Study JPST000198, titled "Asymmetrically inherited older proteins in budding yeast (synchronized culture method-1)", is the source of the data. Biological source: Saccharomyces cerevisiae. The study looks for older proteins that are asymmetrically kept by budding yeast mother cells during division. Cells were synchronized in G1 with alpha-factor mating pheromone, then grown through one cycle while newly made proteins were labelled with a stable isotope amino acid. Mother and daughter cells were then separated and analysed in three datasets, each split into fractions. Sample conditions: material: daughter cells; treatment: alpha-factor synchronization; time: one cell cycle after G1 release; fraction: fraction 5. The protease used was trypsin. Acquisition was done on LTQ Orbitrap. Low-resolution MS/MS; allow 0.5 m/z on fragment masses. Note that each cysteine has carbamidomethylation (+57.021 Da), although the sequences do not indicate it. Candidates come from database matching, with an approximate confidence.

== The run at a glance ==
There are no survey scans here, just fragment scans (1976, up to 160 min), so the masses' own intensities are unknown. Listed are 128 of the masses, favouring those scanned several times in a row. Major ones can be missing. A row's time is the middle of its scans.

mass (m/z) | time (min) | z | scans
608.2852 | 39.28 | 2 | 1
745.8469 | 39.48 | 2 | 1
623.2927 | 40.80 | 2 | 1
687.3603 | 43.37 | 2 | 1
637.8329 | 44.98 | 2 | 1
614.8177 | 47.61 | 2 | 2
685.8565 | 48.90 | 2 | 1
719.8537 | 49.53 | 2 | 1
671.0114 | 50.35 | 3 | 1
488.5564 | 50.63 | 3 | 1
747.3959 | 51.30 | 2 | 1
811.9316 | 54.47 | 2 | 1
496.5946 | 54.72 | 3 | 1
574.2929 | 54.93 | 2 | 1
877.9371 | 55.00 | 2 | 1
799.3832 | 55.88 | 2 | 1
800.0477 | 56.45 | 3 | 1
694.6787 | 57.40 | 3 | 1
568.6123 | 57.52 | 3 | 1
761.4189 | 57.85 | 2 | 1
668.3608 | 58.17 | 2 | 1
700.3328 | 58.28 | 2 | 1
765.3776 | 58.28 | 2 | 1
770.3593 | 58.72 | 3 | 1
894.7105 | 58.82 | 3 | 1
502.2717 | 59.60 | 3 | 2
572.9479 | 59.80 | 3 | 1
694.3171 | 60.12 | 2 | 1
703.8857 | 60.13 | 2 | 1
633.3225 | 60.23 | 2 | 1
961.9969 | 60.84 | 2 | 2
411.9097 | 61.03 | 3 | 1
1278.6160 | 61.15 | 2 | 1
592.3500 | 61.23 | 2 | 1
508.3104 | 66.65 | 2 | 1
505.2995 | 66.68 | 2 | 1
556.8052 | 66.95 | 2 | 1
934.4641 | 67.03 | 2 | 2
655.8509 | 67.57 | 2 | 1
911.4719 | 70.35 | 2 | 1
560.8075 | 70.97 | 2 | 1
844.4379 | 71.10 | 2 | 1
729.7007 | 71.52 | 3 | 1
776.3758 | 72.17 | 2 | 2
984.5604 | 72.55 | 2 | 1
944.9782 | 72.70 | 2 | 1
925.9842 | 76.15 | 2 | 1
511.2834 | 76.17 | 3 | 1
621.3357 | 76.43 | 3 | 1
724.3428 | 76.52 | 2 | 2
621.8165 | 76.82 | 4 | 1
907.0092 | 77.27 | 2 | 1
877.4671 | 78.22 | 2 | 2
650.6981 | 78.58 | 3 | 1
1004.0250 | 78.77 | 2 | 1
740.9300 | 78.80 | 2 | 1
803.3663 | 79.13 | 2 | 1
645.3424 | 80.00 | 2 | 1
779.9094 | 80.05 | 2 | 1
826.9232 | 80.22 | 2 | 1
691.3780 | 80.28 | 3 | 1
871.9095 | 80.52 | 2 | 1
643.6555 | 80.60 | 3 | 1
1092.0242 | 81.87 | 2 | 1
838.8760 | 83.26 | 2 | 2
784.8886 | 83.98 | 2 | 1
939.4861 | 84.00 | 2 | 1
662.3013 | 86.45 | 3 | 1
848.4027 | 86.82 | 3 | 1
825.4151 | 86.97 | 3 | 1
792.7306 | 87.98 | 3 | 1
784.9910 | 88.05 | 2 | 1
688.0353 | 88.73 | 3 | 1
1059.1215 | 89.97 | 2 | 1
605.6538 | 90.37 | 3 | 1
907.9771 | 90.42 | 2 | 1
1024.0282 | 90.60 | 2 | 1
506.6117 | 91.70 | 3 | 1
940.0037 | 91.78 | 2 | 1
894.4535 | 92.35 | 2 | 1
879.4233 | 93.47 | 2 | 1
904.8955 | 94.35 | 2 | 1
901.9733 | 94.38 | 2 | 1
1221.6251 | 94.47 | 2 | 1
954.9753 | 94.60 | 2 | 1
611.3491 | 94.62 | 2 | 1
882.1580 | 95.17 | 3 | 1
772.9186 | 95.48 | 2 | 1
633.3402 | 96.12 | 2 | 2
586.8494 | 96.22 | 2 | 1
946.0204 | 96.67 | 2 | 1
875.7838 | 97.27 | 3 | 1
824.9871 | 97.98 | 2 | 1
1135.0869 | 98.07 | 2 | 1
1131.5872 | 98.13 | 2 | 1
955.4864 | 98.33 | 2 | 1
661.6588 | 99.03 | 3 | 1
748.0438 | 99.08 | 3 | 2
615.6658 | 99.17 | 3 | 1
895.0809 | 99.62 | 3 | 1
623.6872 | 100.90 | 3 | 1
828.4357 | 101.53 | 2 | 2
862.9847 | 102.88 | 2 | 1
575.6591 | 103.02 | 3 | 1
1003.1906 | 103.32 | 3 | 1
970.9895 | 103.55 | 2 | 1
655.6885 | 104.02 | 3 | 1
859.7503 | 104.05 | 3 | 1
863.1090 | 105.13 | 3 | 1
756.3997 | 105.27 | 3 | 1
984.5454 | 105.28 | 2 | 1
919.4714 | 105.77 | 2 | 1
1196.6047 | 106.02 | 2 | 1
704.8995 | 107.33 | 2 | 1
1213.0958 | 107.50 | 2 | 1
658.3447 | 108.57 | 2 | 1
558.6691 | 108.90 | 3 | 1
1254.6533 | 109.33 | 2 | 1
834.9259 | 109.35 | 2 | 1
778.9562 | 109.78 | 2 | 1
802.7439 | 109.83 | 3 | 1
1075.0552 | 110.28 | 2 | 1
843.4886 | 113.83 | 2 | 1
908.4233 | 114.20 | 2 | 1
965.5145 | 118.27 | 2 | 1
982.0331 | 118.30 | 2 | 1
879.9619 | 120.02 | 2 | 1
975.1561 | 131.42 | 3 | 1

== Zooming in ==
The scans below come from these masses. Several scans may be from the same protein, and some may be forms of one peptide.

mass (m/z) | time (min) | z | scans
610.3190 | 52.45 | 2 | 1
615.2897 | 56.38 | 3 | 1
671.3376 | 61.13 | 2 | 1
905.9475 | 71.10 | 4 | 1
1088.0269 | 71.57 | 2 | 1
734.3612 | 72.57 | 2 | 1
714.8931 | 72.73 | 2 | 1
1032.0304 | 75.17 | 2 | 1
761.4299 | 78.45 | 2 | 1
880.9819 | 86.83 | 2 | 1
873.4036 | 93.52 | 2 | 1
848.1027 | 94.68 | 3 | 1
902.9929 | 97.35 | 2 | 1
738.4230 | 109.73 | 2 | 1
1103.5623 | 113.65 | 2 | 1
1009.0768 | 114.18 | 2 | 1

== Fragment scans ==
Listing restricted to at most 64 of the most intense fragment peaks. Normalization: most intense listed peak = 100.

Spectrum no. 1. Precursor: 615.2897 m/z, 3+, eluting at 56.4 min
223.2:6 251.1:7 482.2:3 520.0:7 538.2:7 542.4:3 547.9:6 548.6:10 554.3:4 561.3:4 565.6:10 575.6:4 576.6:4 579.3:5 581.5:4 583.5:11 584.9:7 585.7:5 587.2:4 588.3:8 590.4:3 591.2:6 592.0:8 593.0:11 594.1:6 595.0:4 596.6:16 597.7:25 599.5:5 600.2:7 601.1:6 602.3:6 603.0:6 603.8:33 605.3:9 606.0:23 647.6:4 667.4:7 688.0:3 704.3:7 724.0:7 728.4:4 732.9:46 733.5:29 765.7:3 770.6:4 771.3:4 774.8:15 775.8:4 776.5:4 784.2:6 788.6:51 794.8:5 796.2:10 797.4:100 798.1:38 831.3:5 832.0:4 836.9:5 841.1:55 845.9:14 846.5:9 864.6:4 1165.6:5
Peak annotations: 864.6 (y7+); 1165.6 (y10+ +PGF); 583.5 (y10++); 647.6 (y11++ +K); 704.3 (y12++ +N); 732.9 (y13++ +G); 797.4 (y14++ +E); 841.1 (y15++ +S); 251.1 (b2+ +YS); 776.5 (b7+); 728.4 (b13++); 846.5 (y7-H2O+); 788.6 (y14-H2O++); 597.7 (b11-H2O++); 223.2 (a2+)
Call: YSEGNKPGFMTQDEIK
Probability: 98%
Close rivals: none
Source protein: 56 kDa U1 small nuclear ribonucleoprotein component (SNU56, Q03782)

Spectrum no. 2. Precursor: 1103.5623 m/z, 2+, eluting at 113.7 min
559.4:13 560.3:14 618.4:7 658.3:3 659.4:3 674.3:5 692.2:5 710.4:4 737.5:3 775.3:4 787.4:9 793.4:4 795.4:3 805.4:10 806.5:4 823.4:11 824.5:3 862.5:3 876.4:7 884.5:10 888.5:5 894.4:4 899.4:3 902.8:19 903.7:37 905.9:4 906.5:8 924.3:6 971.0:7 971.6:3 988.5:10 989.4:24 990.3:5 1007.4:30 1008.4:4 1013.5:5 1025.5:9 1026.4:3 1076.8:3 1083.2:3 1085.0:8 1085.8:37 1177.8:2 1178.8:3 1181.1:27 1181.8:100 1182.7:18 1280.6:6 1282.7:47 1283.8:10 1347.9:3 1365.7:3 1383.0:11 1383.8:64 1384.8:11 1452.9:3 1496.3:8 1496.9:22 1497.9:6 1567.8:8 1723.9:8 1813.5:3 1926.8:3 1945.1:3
Peak annotations: 737.5 (y6+); 884.5 (y7+ +F); 1013.5 (y8+ +E); 1181.8 (y10+ +PA); 1282.7 (y11+ +T); 1383.8 (y12+ +T); 1496.9 (y13+ +I); 1567.8 (y14+ +A); 988.5 (y18++); 710.4 (b7+); 823.4 (b8+ +I); 1025.5 (b10+ +TT); 1365.7 (y12-H2O+); 805.4 (b8-H2O+); 906.5 (b9-H2O+); 1007.4 (b10-H2O+); 795.4 (a8+); 806.5 (b8-H2O+ 13C); 824.5 (b8+ 13C); 1008.4 (b10-H2O+ 13C); 1026.4 (b10+ 13C); 1182.7 (y10+ 13C); 1283.8 (y11+ 13C); 1384.8 (y12+ 13C); 1497.9 (y13+ 13C)
Call: VMYGSTAITTPAEFLNEISR[Label:13C(6)]
Probability: 99%
Close rivals: none
Source protein: Protein SLY1 (SLY1, P22213)

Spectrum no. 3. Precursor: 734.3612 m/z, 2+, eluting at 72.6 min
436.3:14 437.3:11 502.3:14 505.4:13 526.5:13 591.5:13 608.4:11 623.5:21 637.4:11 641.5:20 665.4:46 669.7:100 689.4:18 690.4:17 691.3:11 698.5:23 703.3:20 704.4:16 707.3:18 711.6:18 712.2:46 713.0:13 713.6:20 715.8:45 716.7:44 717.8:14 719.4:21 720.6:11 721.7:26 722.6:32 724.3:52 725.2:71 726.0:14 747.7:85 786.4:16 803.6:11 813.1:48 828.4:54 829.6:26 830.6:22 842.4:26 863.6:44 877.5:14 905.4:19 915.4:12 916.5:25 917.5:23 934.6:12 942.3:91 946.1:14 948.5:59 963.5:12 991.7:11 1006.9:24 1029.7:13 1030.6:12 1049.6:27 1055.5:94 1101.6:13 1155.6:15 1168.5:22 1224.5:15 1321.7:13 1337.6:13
Peak annotations: 505.4 (y4+); 665.4 (y5+ +C); 828.4 (y6+ +Y); 942.3 (y7+ +N); 1055.5 (y8+ +L); 1168.5 (y9+ +I); 641.5 (y10++ +L); 526.5 (b5+); 803.6 (b7+ +NY); 963.5 (b8+ +C); 1321.7 (b11+ +NDE); 623.5 (b6-NH3+); 786.4 (b7-NH3+); 725.2 (precursor-H2O++)
Call: VSLILNYCNDEK
Probability: 99%
Close rivals: none
Source protein: D-2-hydroxyglutarate--pyruvate transhydrogenase DLD2 (DLD2, P46681)

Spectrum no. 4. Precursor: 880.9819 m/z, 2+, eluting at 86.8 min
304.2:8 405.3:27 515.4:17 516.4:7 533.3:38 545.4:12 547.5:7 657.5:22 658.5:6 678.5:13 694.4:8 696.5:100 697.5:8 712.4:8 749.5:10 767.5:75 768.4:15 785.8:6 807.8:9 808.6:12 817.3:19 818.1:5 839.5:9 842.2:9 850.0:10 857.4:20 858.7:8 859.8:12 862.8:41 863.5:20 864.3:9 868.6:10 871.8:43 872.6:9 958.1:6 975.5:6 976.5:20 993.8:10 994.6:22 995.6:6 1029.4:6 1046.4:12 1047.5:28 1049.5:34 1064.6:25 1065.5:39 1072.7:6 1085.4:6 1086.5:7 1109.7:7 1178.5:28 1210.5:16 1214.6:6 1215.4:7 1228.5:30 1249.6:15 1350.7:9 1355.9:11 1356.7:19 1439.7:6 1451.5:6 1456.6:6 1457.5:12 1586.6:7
Peak annotations: 304.2 (y2+ +ER); 405.3 (y3+ +T); 1064.6 (y9+); 1356.7 (b12+); 1047.5 (y9-NH3+); 1439.7 (b13-H2O+); 871.8 (precursor-H2O++)
Call: EITKPKNFVEGITER
Probability: 90%
Close rivals: none
Source protein: Bud site selection protein 3 (BUD3, P25558)

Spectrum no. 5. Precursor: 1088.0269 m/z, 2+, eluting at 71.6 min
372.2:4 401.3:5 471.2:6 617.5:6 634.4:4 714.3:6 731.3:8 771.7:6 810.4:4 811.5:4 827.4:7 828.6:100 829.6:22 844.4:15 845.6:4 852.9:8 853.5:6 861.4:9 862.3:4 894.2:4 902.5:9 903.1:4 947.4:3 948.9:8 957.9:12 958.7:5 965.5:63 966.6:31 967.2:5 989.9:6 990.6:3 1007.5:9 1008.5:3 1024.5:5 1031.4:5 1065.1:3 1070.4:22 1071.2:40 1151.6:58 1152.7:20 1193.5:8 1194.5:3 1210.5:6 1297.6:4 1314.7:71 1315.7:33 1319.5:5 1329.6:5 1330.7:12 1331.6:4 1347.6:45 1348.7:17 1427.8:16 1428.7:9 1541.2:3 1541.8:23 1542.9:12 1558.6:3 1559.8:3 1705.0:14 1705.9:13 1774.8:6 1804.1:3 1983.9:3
Peak annotations: 401.3 (y3+ +LLR); 617.5 (y5+ +SE); 828.6 (y7+ +PN); 965.5 (y8+ +H); 1151.6 (y10+ +GE); 1314.7 (y11+ +Y); 1427.8 (y12+ +I); 1541.8 (y13+ +N); 1705.0 (y14+ +Y); 852.9 (y14++); 902.5 (y15++ +V); 372.2 (b3+ +NEQ); 471.2 (b4+ +V); 634.4 (b5+ +Y); 861.4 (b7+ +NI); 1024.5 (b8+ +Y); 1210.5 (b10+ +GE); 1347.6 (b11+ +H); 1774.8 (b15+); 810.4 (y7-H2O+); 811.5 (y7-NH3+); 1297.6 (y11-NH3+); 731.3 (b6-NH3+); 844.4 (b7-NH3+); 1007.5 (b8-NH3+); 1193.5 (b10-NH3+); 1329.6 (b11-H2O+); 1330.7 (b11-NH3+); 1983.9 (b17-NH3+); 829.6 (y7+ 13C); 845.6 (b7-NH3+ 13C); 862.3 (b7+ 13C); 966.6 (y8+ 13C); 1008.5 (b8-NH3+ 13C); 1152.7 (y10+ 13C); 1194.5 (b10-NH3+ 13C); 1315.7 (y11+ 13C); 1331.6 (b11-NH3+ 13C); 1348.7 (b11+ 13C); 1428.7 (y12+ 13C); 1542.9 (y13+ 13C); 1705.9 (y14+ 13C)
Call: NEQVYNIYGEHPNSELLR
Probability: 99%
Close rivals: none
Source protein: Ribosomal lysine N-methyltransferase 4 (RKM4, Q12504)

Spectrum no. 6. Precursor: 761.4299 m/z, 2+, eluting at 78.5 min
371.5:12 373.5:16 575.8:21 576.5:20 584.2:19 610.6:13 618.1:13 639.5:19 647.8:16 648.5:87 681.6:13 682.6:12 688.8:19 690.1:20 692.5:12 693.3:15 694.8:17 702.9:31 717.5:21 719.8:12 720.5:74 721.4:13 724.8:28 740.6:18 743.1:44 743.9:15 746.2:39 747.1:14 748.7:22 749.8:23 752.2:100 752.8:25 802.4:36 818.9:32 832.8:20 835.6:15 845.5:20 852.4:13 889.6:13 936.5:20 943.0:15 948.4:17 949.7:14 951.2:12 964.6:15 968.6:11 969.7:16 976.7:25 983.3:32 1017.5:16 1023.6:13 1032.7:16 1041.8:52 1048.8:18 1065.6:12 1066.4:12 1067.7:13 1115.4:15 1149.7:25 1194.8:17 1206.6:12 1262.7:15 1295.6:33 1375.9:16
Peak annotations: 720.5 (y6+); 835.6 (y7+ +D); 936.5 (y8+ +T); 1065.6 (y9+ +E); 1194.8 (y10+ +E); 1295.6 (y11+ +T); 648.5 (y11++); 802.4 (b7+); 1149.7 (b10+ +PLH); 1262.7 (b11+ +I); 1375.9 (b12+ +I); 752.2 (precursor-H2O++); 721.4 (y6+ 13C)
Call: LITEETDPLHIIK
Probability: 99%
Close rivals: none
Source protein: tRNA-dihydrouridine(20a/20b) synthase [NAD(P)+] (DUS4, Q06063)

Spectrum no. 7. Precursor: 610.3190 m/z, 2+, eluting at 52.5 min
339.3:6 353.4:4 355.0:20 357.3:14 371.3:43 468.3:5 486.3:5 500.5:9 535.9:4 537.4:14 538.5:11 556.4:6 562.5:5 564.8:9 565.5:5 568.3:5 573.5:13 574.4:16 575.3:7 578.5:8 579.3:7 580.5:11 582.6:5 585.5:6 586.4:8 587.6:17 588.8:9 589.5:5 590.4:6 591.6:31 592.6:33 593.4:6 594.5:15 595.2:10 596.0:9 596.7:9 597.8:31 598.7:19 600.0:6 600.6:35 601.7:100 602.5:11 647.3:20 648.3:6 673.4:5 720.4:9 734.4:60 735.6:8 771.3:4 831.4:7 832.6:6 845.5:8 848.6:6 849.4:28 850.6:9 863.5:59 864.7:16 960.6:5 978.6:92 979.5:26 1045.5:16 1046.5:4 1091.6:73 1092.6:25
Peak annotations: 371.3 (y3+ +PVR); 500.5 (y4+ +E); 647.3 (y5+ +F); 734.4 (y6+ +S); 863.5 (y7+ +E); 978.6 (y8+ +D); 1091.6 (y9+ +L); 357.3 (b3+ +KLD); 486.3 (b4+ +E); 720.4 (b6+ +SF); 849.4 (b7+ +E); 1045.5 (b9+ +PV); 845.5 (y7-H2O+); 960.6 (y8-H2O+); 537.4 (y9-H2O++); 339.3 (b3-H2O+); 468.3 (b4-H2O+); 556.4 (b5-NH3+); 831.4 (b7-H2O+); 601.7 (precursor-H2O++); 648.3 (y5+ 13C); 735.6 (y6+ 13C); 850.6 (b7+ 13C); 864.7 (y7+ 13C); 979.5 (y8+ 13C); 1046.5 (b9+ 13C); 1092.6 (y9+ 13C)
Call: KLDESFEPVR
Probability: 99%
Close rivals: none
Source protein: Mitochondrial import inner membrane translocase subunit TIM44 (TIM44, Q01852)

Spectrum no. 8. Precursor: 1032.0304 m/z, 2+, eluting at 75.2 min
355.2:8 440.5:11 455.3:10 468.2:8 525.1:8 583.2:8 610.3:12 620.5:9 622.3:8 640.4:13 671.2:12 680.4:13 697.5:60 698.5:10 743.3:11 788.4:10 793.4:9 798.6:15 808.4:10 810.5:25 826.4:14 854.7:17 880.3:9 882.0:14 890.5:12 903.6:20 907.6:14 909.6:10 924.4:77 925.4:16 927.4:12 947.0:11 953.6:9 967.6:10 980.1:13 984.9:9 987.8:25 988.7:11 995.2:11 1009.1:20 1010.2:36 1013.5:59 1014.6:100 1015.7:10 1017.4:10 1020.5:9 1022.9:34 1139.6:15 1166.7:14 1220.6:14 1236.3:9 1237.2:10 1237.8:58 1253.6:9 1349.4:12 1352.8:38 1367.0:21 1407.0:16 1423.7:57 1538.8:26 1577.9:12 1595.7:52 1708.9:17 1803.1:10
Peak annotations: 455.3 (y4+); 583.2 (y5+ +Q); 697.5 (y6+ +N); 810.5 (y7+ +I); 924.4 (y8+ +N); 1166.7 (y10+ +EL); 1237.8 (y11+ +A); 1352.8 (y12+ +D); 1423.7 (y13+ +A); 1538.8 (y14+ +D); 1595.7 (y15+ +G); 1708.9 (y16+ +L); 890.5 (y17++ +A); 947.0 (y18++ +I); 355.2 (b4+); 468.2 (b5+ +L); 640.4 (b7+ +GD); 826.4 (b9+ +AD); 1139.6 (b12+ +AEL); 1253.6 (b13+ +N); 1367.0 (b14+ +I); 1803.1 (b18+); 680.4 (y6-NH3+); 793.4 (y7-NH3+); 907.6 (y8-NH3+); 1020.5 (y9-NH3+); 1220.6 (y11-NH3+); 622.3 (b7-H2O+); 808.4 (b9-H2O+); 440.5 (a5+); 798.6 (a9+ or y15++); 1022.9 (precursor-H2O++); 698.5 (y6+ 13C); 925.4 (y8+ 13C)
Call: AVIALGDADAELNINQGHNK
Probability: 99%
Close rivals: none
Source protein: Transcriptional regulatory protein UME1 (UME1, Q03010)

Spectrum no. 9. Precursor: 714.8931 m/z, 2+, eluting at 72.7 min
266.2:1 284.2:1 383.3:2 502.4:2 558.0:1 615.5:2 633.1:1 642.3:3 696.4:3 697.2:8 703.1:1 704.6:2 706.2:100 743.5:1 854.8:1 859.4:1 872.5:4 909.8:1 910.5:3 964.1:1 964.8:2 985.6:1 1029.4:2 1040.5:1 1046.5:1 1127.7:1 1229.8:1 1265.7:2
Peak annotations: 502.4 (y4+); 615.5 (y5+ +I); 872.5 (y7+ +EQ); 1040.5 (b9+); 910.5 (b8-NH3+); 706.2 (precursor-H2O++)
Call: QADEIEQILVHK[Label:13C(6)]
Probability: 99%
Close rivals: none
Source protein: Actin-related protein 2/3 complex subunit 4 (ARC19, P33204)

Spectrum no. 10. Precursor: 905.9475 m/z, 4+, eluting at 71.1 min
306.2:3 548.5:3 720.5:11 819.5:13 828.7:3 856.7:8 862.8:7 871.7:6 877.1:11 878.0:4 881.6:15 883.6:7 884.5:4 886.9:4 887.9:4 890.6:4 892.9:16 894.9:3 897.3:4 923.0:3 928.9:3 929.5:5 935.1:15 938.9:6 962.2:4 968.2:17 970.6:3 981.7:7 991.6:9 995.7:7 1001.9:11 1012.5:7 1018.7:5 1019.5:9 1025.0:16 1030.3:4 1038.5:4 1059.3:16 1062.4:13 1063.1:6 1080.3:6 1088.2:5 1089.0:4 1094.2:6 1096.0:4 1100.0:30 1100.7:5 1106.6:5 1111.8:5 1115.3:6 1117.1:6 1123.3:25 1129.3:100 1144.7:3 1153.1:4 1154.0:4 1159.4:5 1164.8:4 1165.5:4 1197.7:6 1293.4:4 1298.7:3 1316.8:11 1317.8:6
Peak annotations: 548.5 (y5+); 720.5 (y7+ +TA); 819.5 (y8+ +V); 890.6 (y9+ +A); 991.6 (y10+ +T); 1106.6 (y11+ +D); 1316.8 (y13+ +PI); 1038.5 (y20++); 1096.0 (y21++ +D); 1164.8 (y22++ +H); 1062.4 (y29+++); 1100.0 (y30+++ +I); 1129.3 (y31+++ +S); 1165.5 (b10+); 935.1 (b25+++); 968.2 (b26+++ +V); 1001.9 (b27+++ +T); 1059.3 (b29+++ +AT); 1298.7 (y13-H2O+); 306.2 (b3-H2O+); 1123.3 (y31-H2O+++ or y31-NH3+++); 1317.8 (y13+ 13C)
Call: VHSIIEEIDEQHDQQSSSNKPIDTAVTATSVNK
Probability: 99%
Close rivals: none
Source protein: Exportin-T (LOS1, P33418)

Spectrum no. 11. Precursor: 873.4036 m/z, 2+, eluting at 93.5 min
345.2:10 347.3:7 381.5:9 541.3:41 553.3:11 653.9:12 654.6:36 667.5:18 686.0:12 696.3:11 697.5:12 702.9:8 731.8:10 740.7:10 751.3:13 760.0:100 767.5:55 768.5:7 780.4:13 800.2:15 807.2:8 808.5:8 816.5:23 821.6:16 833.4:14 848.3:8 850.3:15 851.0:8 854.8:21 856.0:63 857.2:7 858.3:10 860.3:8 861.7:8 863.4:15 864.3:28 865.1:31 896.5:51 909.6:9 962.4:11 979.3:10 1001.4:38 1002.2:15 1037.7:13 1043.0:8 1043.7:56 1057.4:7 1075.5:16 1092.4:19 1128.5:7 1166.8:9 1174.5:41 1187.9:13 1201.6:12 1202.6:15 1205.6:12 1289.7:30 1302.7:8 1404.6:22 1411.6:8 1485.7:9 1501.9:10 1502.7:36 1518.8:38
Peak annotations: 381.5 (y3+ +HPK); 541.3 (y4+ +C); 654.6 (y5+ +L); 767.5 (y6+ +L); 896.5 (y7+ +E); 1043.7 (y8+ +F); 1174.5 (y9+ +M); 1289.7 (y10+ +D); 1404.6 (y11+ +D); 702.9 (y11++); 1518.8 (y12+ +N); 760.0 (y12++); 816.5 (y13++ +I); 850.3 (b7+); 979.3 (b8+ +E); 1092.4 (b9+ +L); 1205.6 (b10+ +L); 1502.7 (b12+ +CH); 833.4 (b7-NH3+); 962.4 (b8-NH3+); 1075.5 (b9-NH3+); 1485.7 (b12-NH3+); 864.3 (precursor-H2O++); 768.5 (y6+ 13C)
Call: NINDDMFELLCHPK
Probability: 99%
Close rivals: none
Source protein: Pre-rRNA-processing protein RIX1 (RIX1, P38883)

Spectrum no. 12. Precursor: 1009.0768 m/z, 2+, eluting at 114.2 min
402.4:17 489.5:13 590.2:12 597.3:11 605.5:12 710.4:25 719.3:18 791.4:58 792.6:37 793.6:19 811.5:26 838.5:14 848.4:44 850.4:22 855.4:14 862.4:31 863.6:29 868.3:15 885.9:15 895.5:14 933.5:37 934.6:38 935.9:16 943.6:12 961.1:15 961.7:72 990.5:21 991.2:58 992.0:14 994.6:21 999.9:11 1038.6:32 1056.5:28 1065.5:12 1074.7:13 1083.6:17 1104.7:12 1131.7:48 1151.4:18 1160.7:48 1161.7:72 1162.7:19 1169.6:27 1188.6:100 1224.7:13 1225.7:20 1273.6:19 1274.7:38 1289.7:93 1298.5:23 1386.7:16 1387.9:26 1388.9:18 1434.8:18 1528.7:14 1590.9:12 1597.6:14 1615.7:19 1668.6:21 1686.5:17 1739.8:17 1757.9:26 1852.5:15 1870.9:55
Peak annotations: 402.4 (y4+); 489.5 (y5+ +S); 590.2 (y6+ +T); 719.3 (y7+ +E); 848.4 (y8+ +E); 961.7 (y9+ +I); 1074.7 (y10+ +I); 1131.7 (y11+ +G); 1188.6 (y12+ +G); 1289.7 (y13+ +T); 1590.9 (y16+ +TSI); 943.6 (b10+); 1056.5 (b11+ +I); 1169.6 (b12+ +I); 1298.5 (b13+ +E); 1528.7 (b15+ +ET); 1615.7 (b16+ +S); 1757.9 (b18+ +AA); 1870.9 (b19+ +I); 597.3 (b6-H2O+); 710.4 (b7-H2O+); 811.5 (b8-H2O+); 868.3 (b9-H2O+); 1038.6 (b11-H2O+); 1739.8 (b18-H2O+); 999.9 (precursor-H2O++)
Call: TIVITSITGGIIEETSAAIK
Probability: 99%
Close rivals: none
Source protein: Exosome complex component RRP43 (RRP43, P25359)

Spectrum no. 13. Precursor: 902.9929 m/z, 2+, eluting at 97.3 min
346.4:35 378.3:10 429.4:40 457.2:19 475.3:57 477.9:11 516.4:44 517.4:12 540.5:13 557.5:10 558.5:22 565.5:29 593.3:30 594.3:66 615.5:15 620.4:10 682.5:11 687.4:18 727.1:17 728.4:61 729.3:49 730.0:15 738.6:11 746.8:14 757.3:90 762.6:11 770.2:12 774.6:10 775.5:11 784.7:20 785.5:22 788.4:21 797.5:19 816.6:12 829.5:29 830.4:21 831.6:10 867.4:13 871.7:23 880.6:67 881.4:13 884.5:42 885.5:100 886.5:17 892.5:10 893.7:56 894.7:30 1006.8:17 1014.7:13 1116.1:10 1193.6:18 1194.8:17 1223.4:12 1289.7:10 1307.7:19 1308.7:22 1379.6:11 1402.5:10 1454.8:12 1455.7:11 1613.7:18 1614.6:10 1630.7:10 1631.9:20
Peak annotations: 516.4 (y4+); 615.5 (y5+ +V); 762.6 (y6+ +F); 1193.6 (y10+); 1307.7 (y11+ +N); 1289.7 (b12+); 1630.7 (b15+ +EIV); 594.3 (b6-H2O+); 682.5 (b7-NH3+); 893.7 (precursor-H2O++); 517.4 (y4+ 13C)
Call: IVTLANSTNEFVEIVR
Probability: 90%
Close rivals: none
Source protein: Polyamine oxidase FMS1 (FMS1, P50264)

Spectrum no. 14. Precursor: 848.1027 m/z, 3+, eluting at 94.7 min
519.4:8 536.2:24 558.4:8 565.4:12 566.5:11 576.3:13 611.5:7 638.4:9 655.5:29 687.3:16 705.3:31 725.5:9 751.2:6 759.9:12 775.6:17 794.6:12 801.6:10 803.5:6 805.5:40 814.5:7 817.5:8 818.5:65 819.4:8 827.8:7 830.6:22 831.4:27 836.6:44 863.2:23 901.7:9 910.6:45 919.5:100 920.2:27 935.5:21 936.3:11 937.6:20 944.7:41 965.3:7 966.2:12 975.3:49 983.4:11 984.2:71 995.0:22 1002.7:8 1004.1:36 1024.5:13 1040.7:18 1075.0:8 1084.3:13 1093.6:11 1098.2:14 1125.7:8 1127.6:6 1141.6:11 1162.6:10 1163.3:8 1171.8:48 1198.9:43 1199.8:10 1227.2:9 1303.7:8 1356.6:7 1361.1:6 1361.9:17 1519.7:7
Peak annotations: 818.5 (y6+); 919.5 (y15++); 984.2 (y16++ +E); 1040.7 (y17++ +I); 1098.2 (y18++ +D); 1171.8 (y19++ +F); 576.3 (b5+); 705.3 (b6+ +E); 965.3 (b8+ +PY); 863.2 (b15++); 944.7 (b16++ +Y); 638.4 (y5-NH3+); 910.6 (y15-H2O++); 558.4 (b5-H2O+); 687.3 (b6-H2O+); 937.6 (a8+); 655.5 (y5+ or b11++); 819.4 (y6+ 13C)
Call: VTFDIEPYK[Label:13C(6)]PINTSLYLCDNK[Label:13C(6)]
Probability: 90%
Close rivals: none
Source protein: Eukaryotic peptide chain release factor subunit 1 (SUP45, P12385)

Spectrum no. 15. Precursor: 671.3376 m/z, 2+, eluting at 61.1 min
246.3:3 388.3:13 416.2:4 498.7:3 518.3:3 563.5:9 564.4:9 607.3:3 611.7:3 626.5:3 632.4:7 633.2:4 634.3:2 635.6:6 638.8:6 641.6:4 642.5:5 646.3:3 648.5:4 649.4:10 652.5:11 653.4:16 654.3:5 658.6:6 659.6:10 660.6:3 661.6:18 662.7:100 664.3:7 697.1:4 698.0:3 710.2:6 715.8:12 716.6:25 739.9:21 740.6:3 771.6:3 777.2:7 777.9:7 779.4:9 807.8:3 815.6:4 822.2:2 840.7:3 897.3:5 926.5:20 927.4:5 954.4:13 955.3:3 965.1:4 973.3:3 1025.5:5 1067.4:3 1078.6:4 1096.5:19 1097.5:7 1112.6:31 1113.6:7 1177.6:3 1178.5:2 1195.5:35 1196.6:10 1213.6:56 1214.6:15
Peak annotations: 388.3 (y4+); 664.3 (y6+ +FE); 779.4 (y7+ +D); 926.5 (y8+ +F); 1112.6 (y10+ +GE); 1213.6 (y11+ +T); 607.3 (y11++); 416.2 (b4+); 954.4 (b8+); 1025.5 (b9+ +A); 1096.5 (b10+ +A); 1195.5 (b11+ +V); 646.3 (y6-H2O+); 1078.6 (b10-H2O+); 1177.6 (b11-H2O+); 662.7 (precursor-H2O++); 927.4 (y8+ 13C); 955.3 (b8+ 13C); 1097.5 (b10+ 13C); 1113.6 (y10+ 13C); 1214.6 (y11+ 13C)
Call: KTGEFDFEAAVK
Probability: 99%
Close rivals: none
Source protein: 26S proteasome subunit RPT4 (RPT4, P53549)

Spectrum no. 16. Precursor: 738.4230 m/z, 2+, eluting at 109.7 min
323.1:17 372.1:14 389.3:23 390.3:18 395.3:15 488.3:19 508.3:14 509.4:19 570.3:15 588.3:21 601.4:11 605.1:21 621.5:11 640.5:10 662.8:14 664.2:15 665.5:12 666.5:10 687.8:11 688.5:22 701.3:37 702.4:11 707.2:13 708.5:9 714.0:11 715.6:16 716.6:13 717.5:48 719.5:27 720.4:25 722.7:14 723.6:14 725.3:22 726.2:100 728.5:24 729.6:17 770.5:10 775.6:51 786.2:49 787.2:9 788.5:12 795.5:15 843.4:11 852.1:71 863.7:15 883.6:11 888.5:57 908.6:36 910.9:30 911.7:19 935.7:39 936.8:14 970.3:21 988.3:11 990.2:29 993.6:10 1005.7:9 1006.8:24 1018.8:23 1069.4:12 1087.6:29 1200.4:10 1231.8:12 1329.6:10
Peak annotations: 389.3 (y3+ +IEK); 488.3 (y4+ +V); 601.4 (y5+ +L); 688.5 (y6+ +S); 775.6 (y7+ +S); 888.5 (y8+ +L); 1231.8 (y11+ +ETL); 588.3 (b5+); 701.3 (b6+ +L); 788.5 (b7+ +S); 1087.6 (b10+ +SLV); 1329.6 (b12+ +IE); 570.3 (b5-H2O+); 770.5 (b7-H2O+); 702.4 (b6+ 13C)
Call: MIETLLSSLVIEK
Probability: 99%
Close rivals: none
Source protein: ARF guanine-nucleotide exchange factor 1 (GEA1, P47102)

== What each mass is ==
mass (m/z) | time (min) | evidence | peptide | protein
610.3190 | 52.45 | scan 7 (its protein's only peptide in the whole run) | KLDESFEPVR | TIM44 (rests on one peptide)
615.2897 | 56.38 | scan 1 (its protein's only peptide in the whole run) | YSEGNKPGFMTQDEIK | SNU56 (rests on one peptide)
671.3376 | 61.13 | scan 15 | KTGEFDFEAAVK | RPT4
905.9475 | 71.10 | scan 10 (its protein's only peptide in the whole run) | VHSIIEEIDEQHDQQSSSNKPIDTAVTATSVNK | LOS1 (rests on one peptide)
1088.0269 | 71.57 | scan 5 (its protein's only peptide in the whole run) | NEQVYNIYGEHPNSELLR | RKM4 (rests on one peptide)
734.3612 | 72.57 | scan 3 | VSLILNYCNDEK | DLD2
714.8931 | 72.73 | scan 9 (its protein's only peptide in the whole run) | QADEIEQILVHK[Label:13C(6)] | ARC19 (rests on one peptide)
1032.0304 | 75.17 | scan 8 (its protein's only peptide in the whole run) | AVIALGDADAELNINQGHNK | UME1 (rests on one peptide)
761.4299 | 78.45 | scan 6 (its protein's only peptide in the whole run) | LITEETDPLHIIK | DUS4 (rests on one peptide)
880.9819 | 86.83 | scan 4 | EITKPKNFVEGITER | BUD3
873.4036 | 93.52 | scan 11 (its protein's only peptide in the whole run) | NINDDMFELLCHPK | RIX1 (rests on one peptide)
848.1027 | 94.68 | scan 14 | VTFDIEPYK[Label:13C(6)]PINTSLYLCDNK[Label:13C(6)] | SUP45
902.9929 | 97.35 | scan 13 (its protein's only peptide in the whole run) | IVTLANSTNEFVEIVR | FMS1 (rests on one peptide)
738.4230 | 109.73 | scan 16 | MIETLLSSLVIEK | GEA1
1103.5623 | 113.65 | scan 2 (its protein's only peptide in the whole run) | VMYGSTAITTPAEFLNEISR[Label:13C(6)] | SLY1 (rests on one peptide)
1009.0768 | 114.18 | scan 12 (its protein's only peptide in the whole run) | TIVITSITGGIIEETSAAIK | RRP43 (rests on one peptide)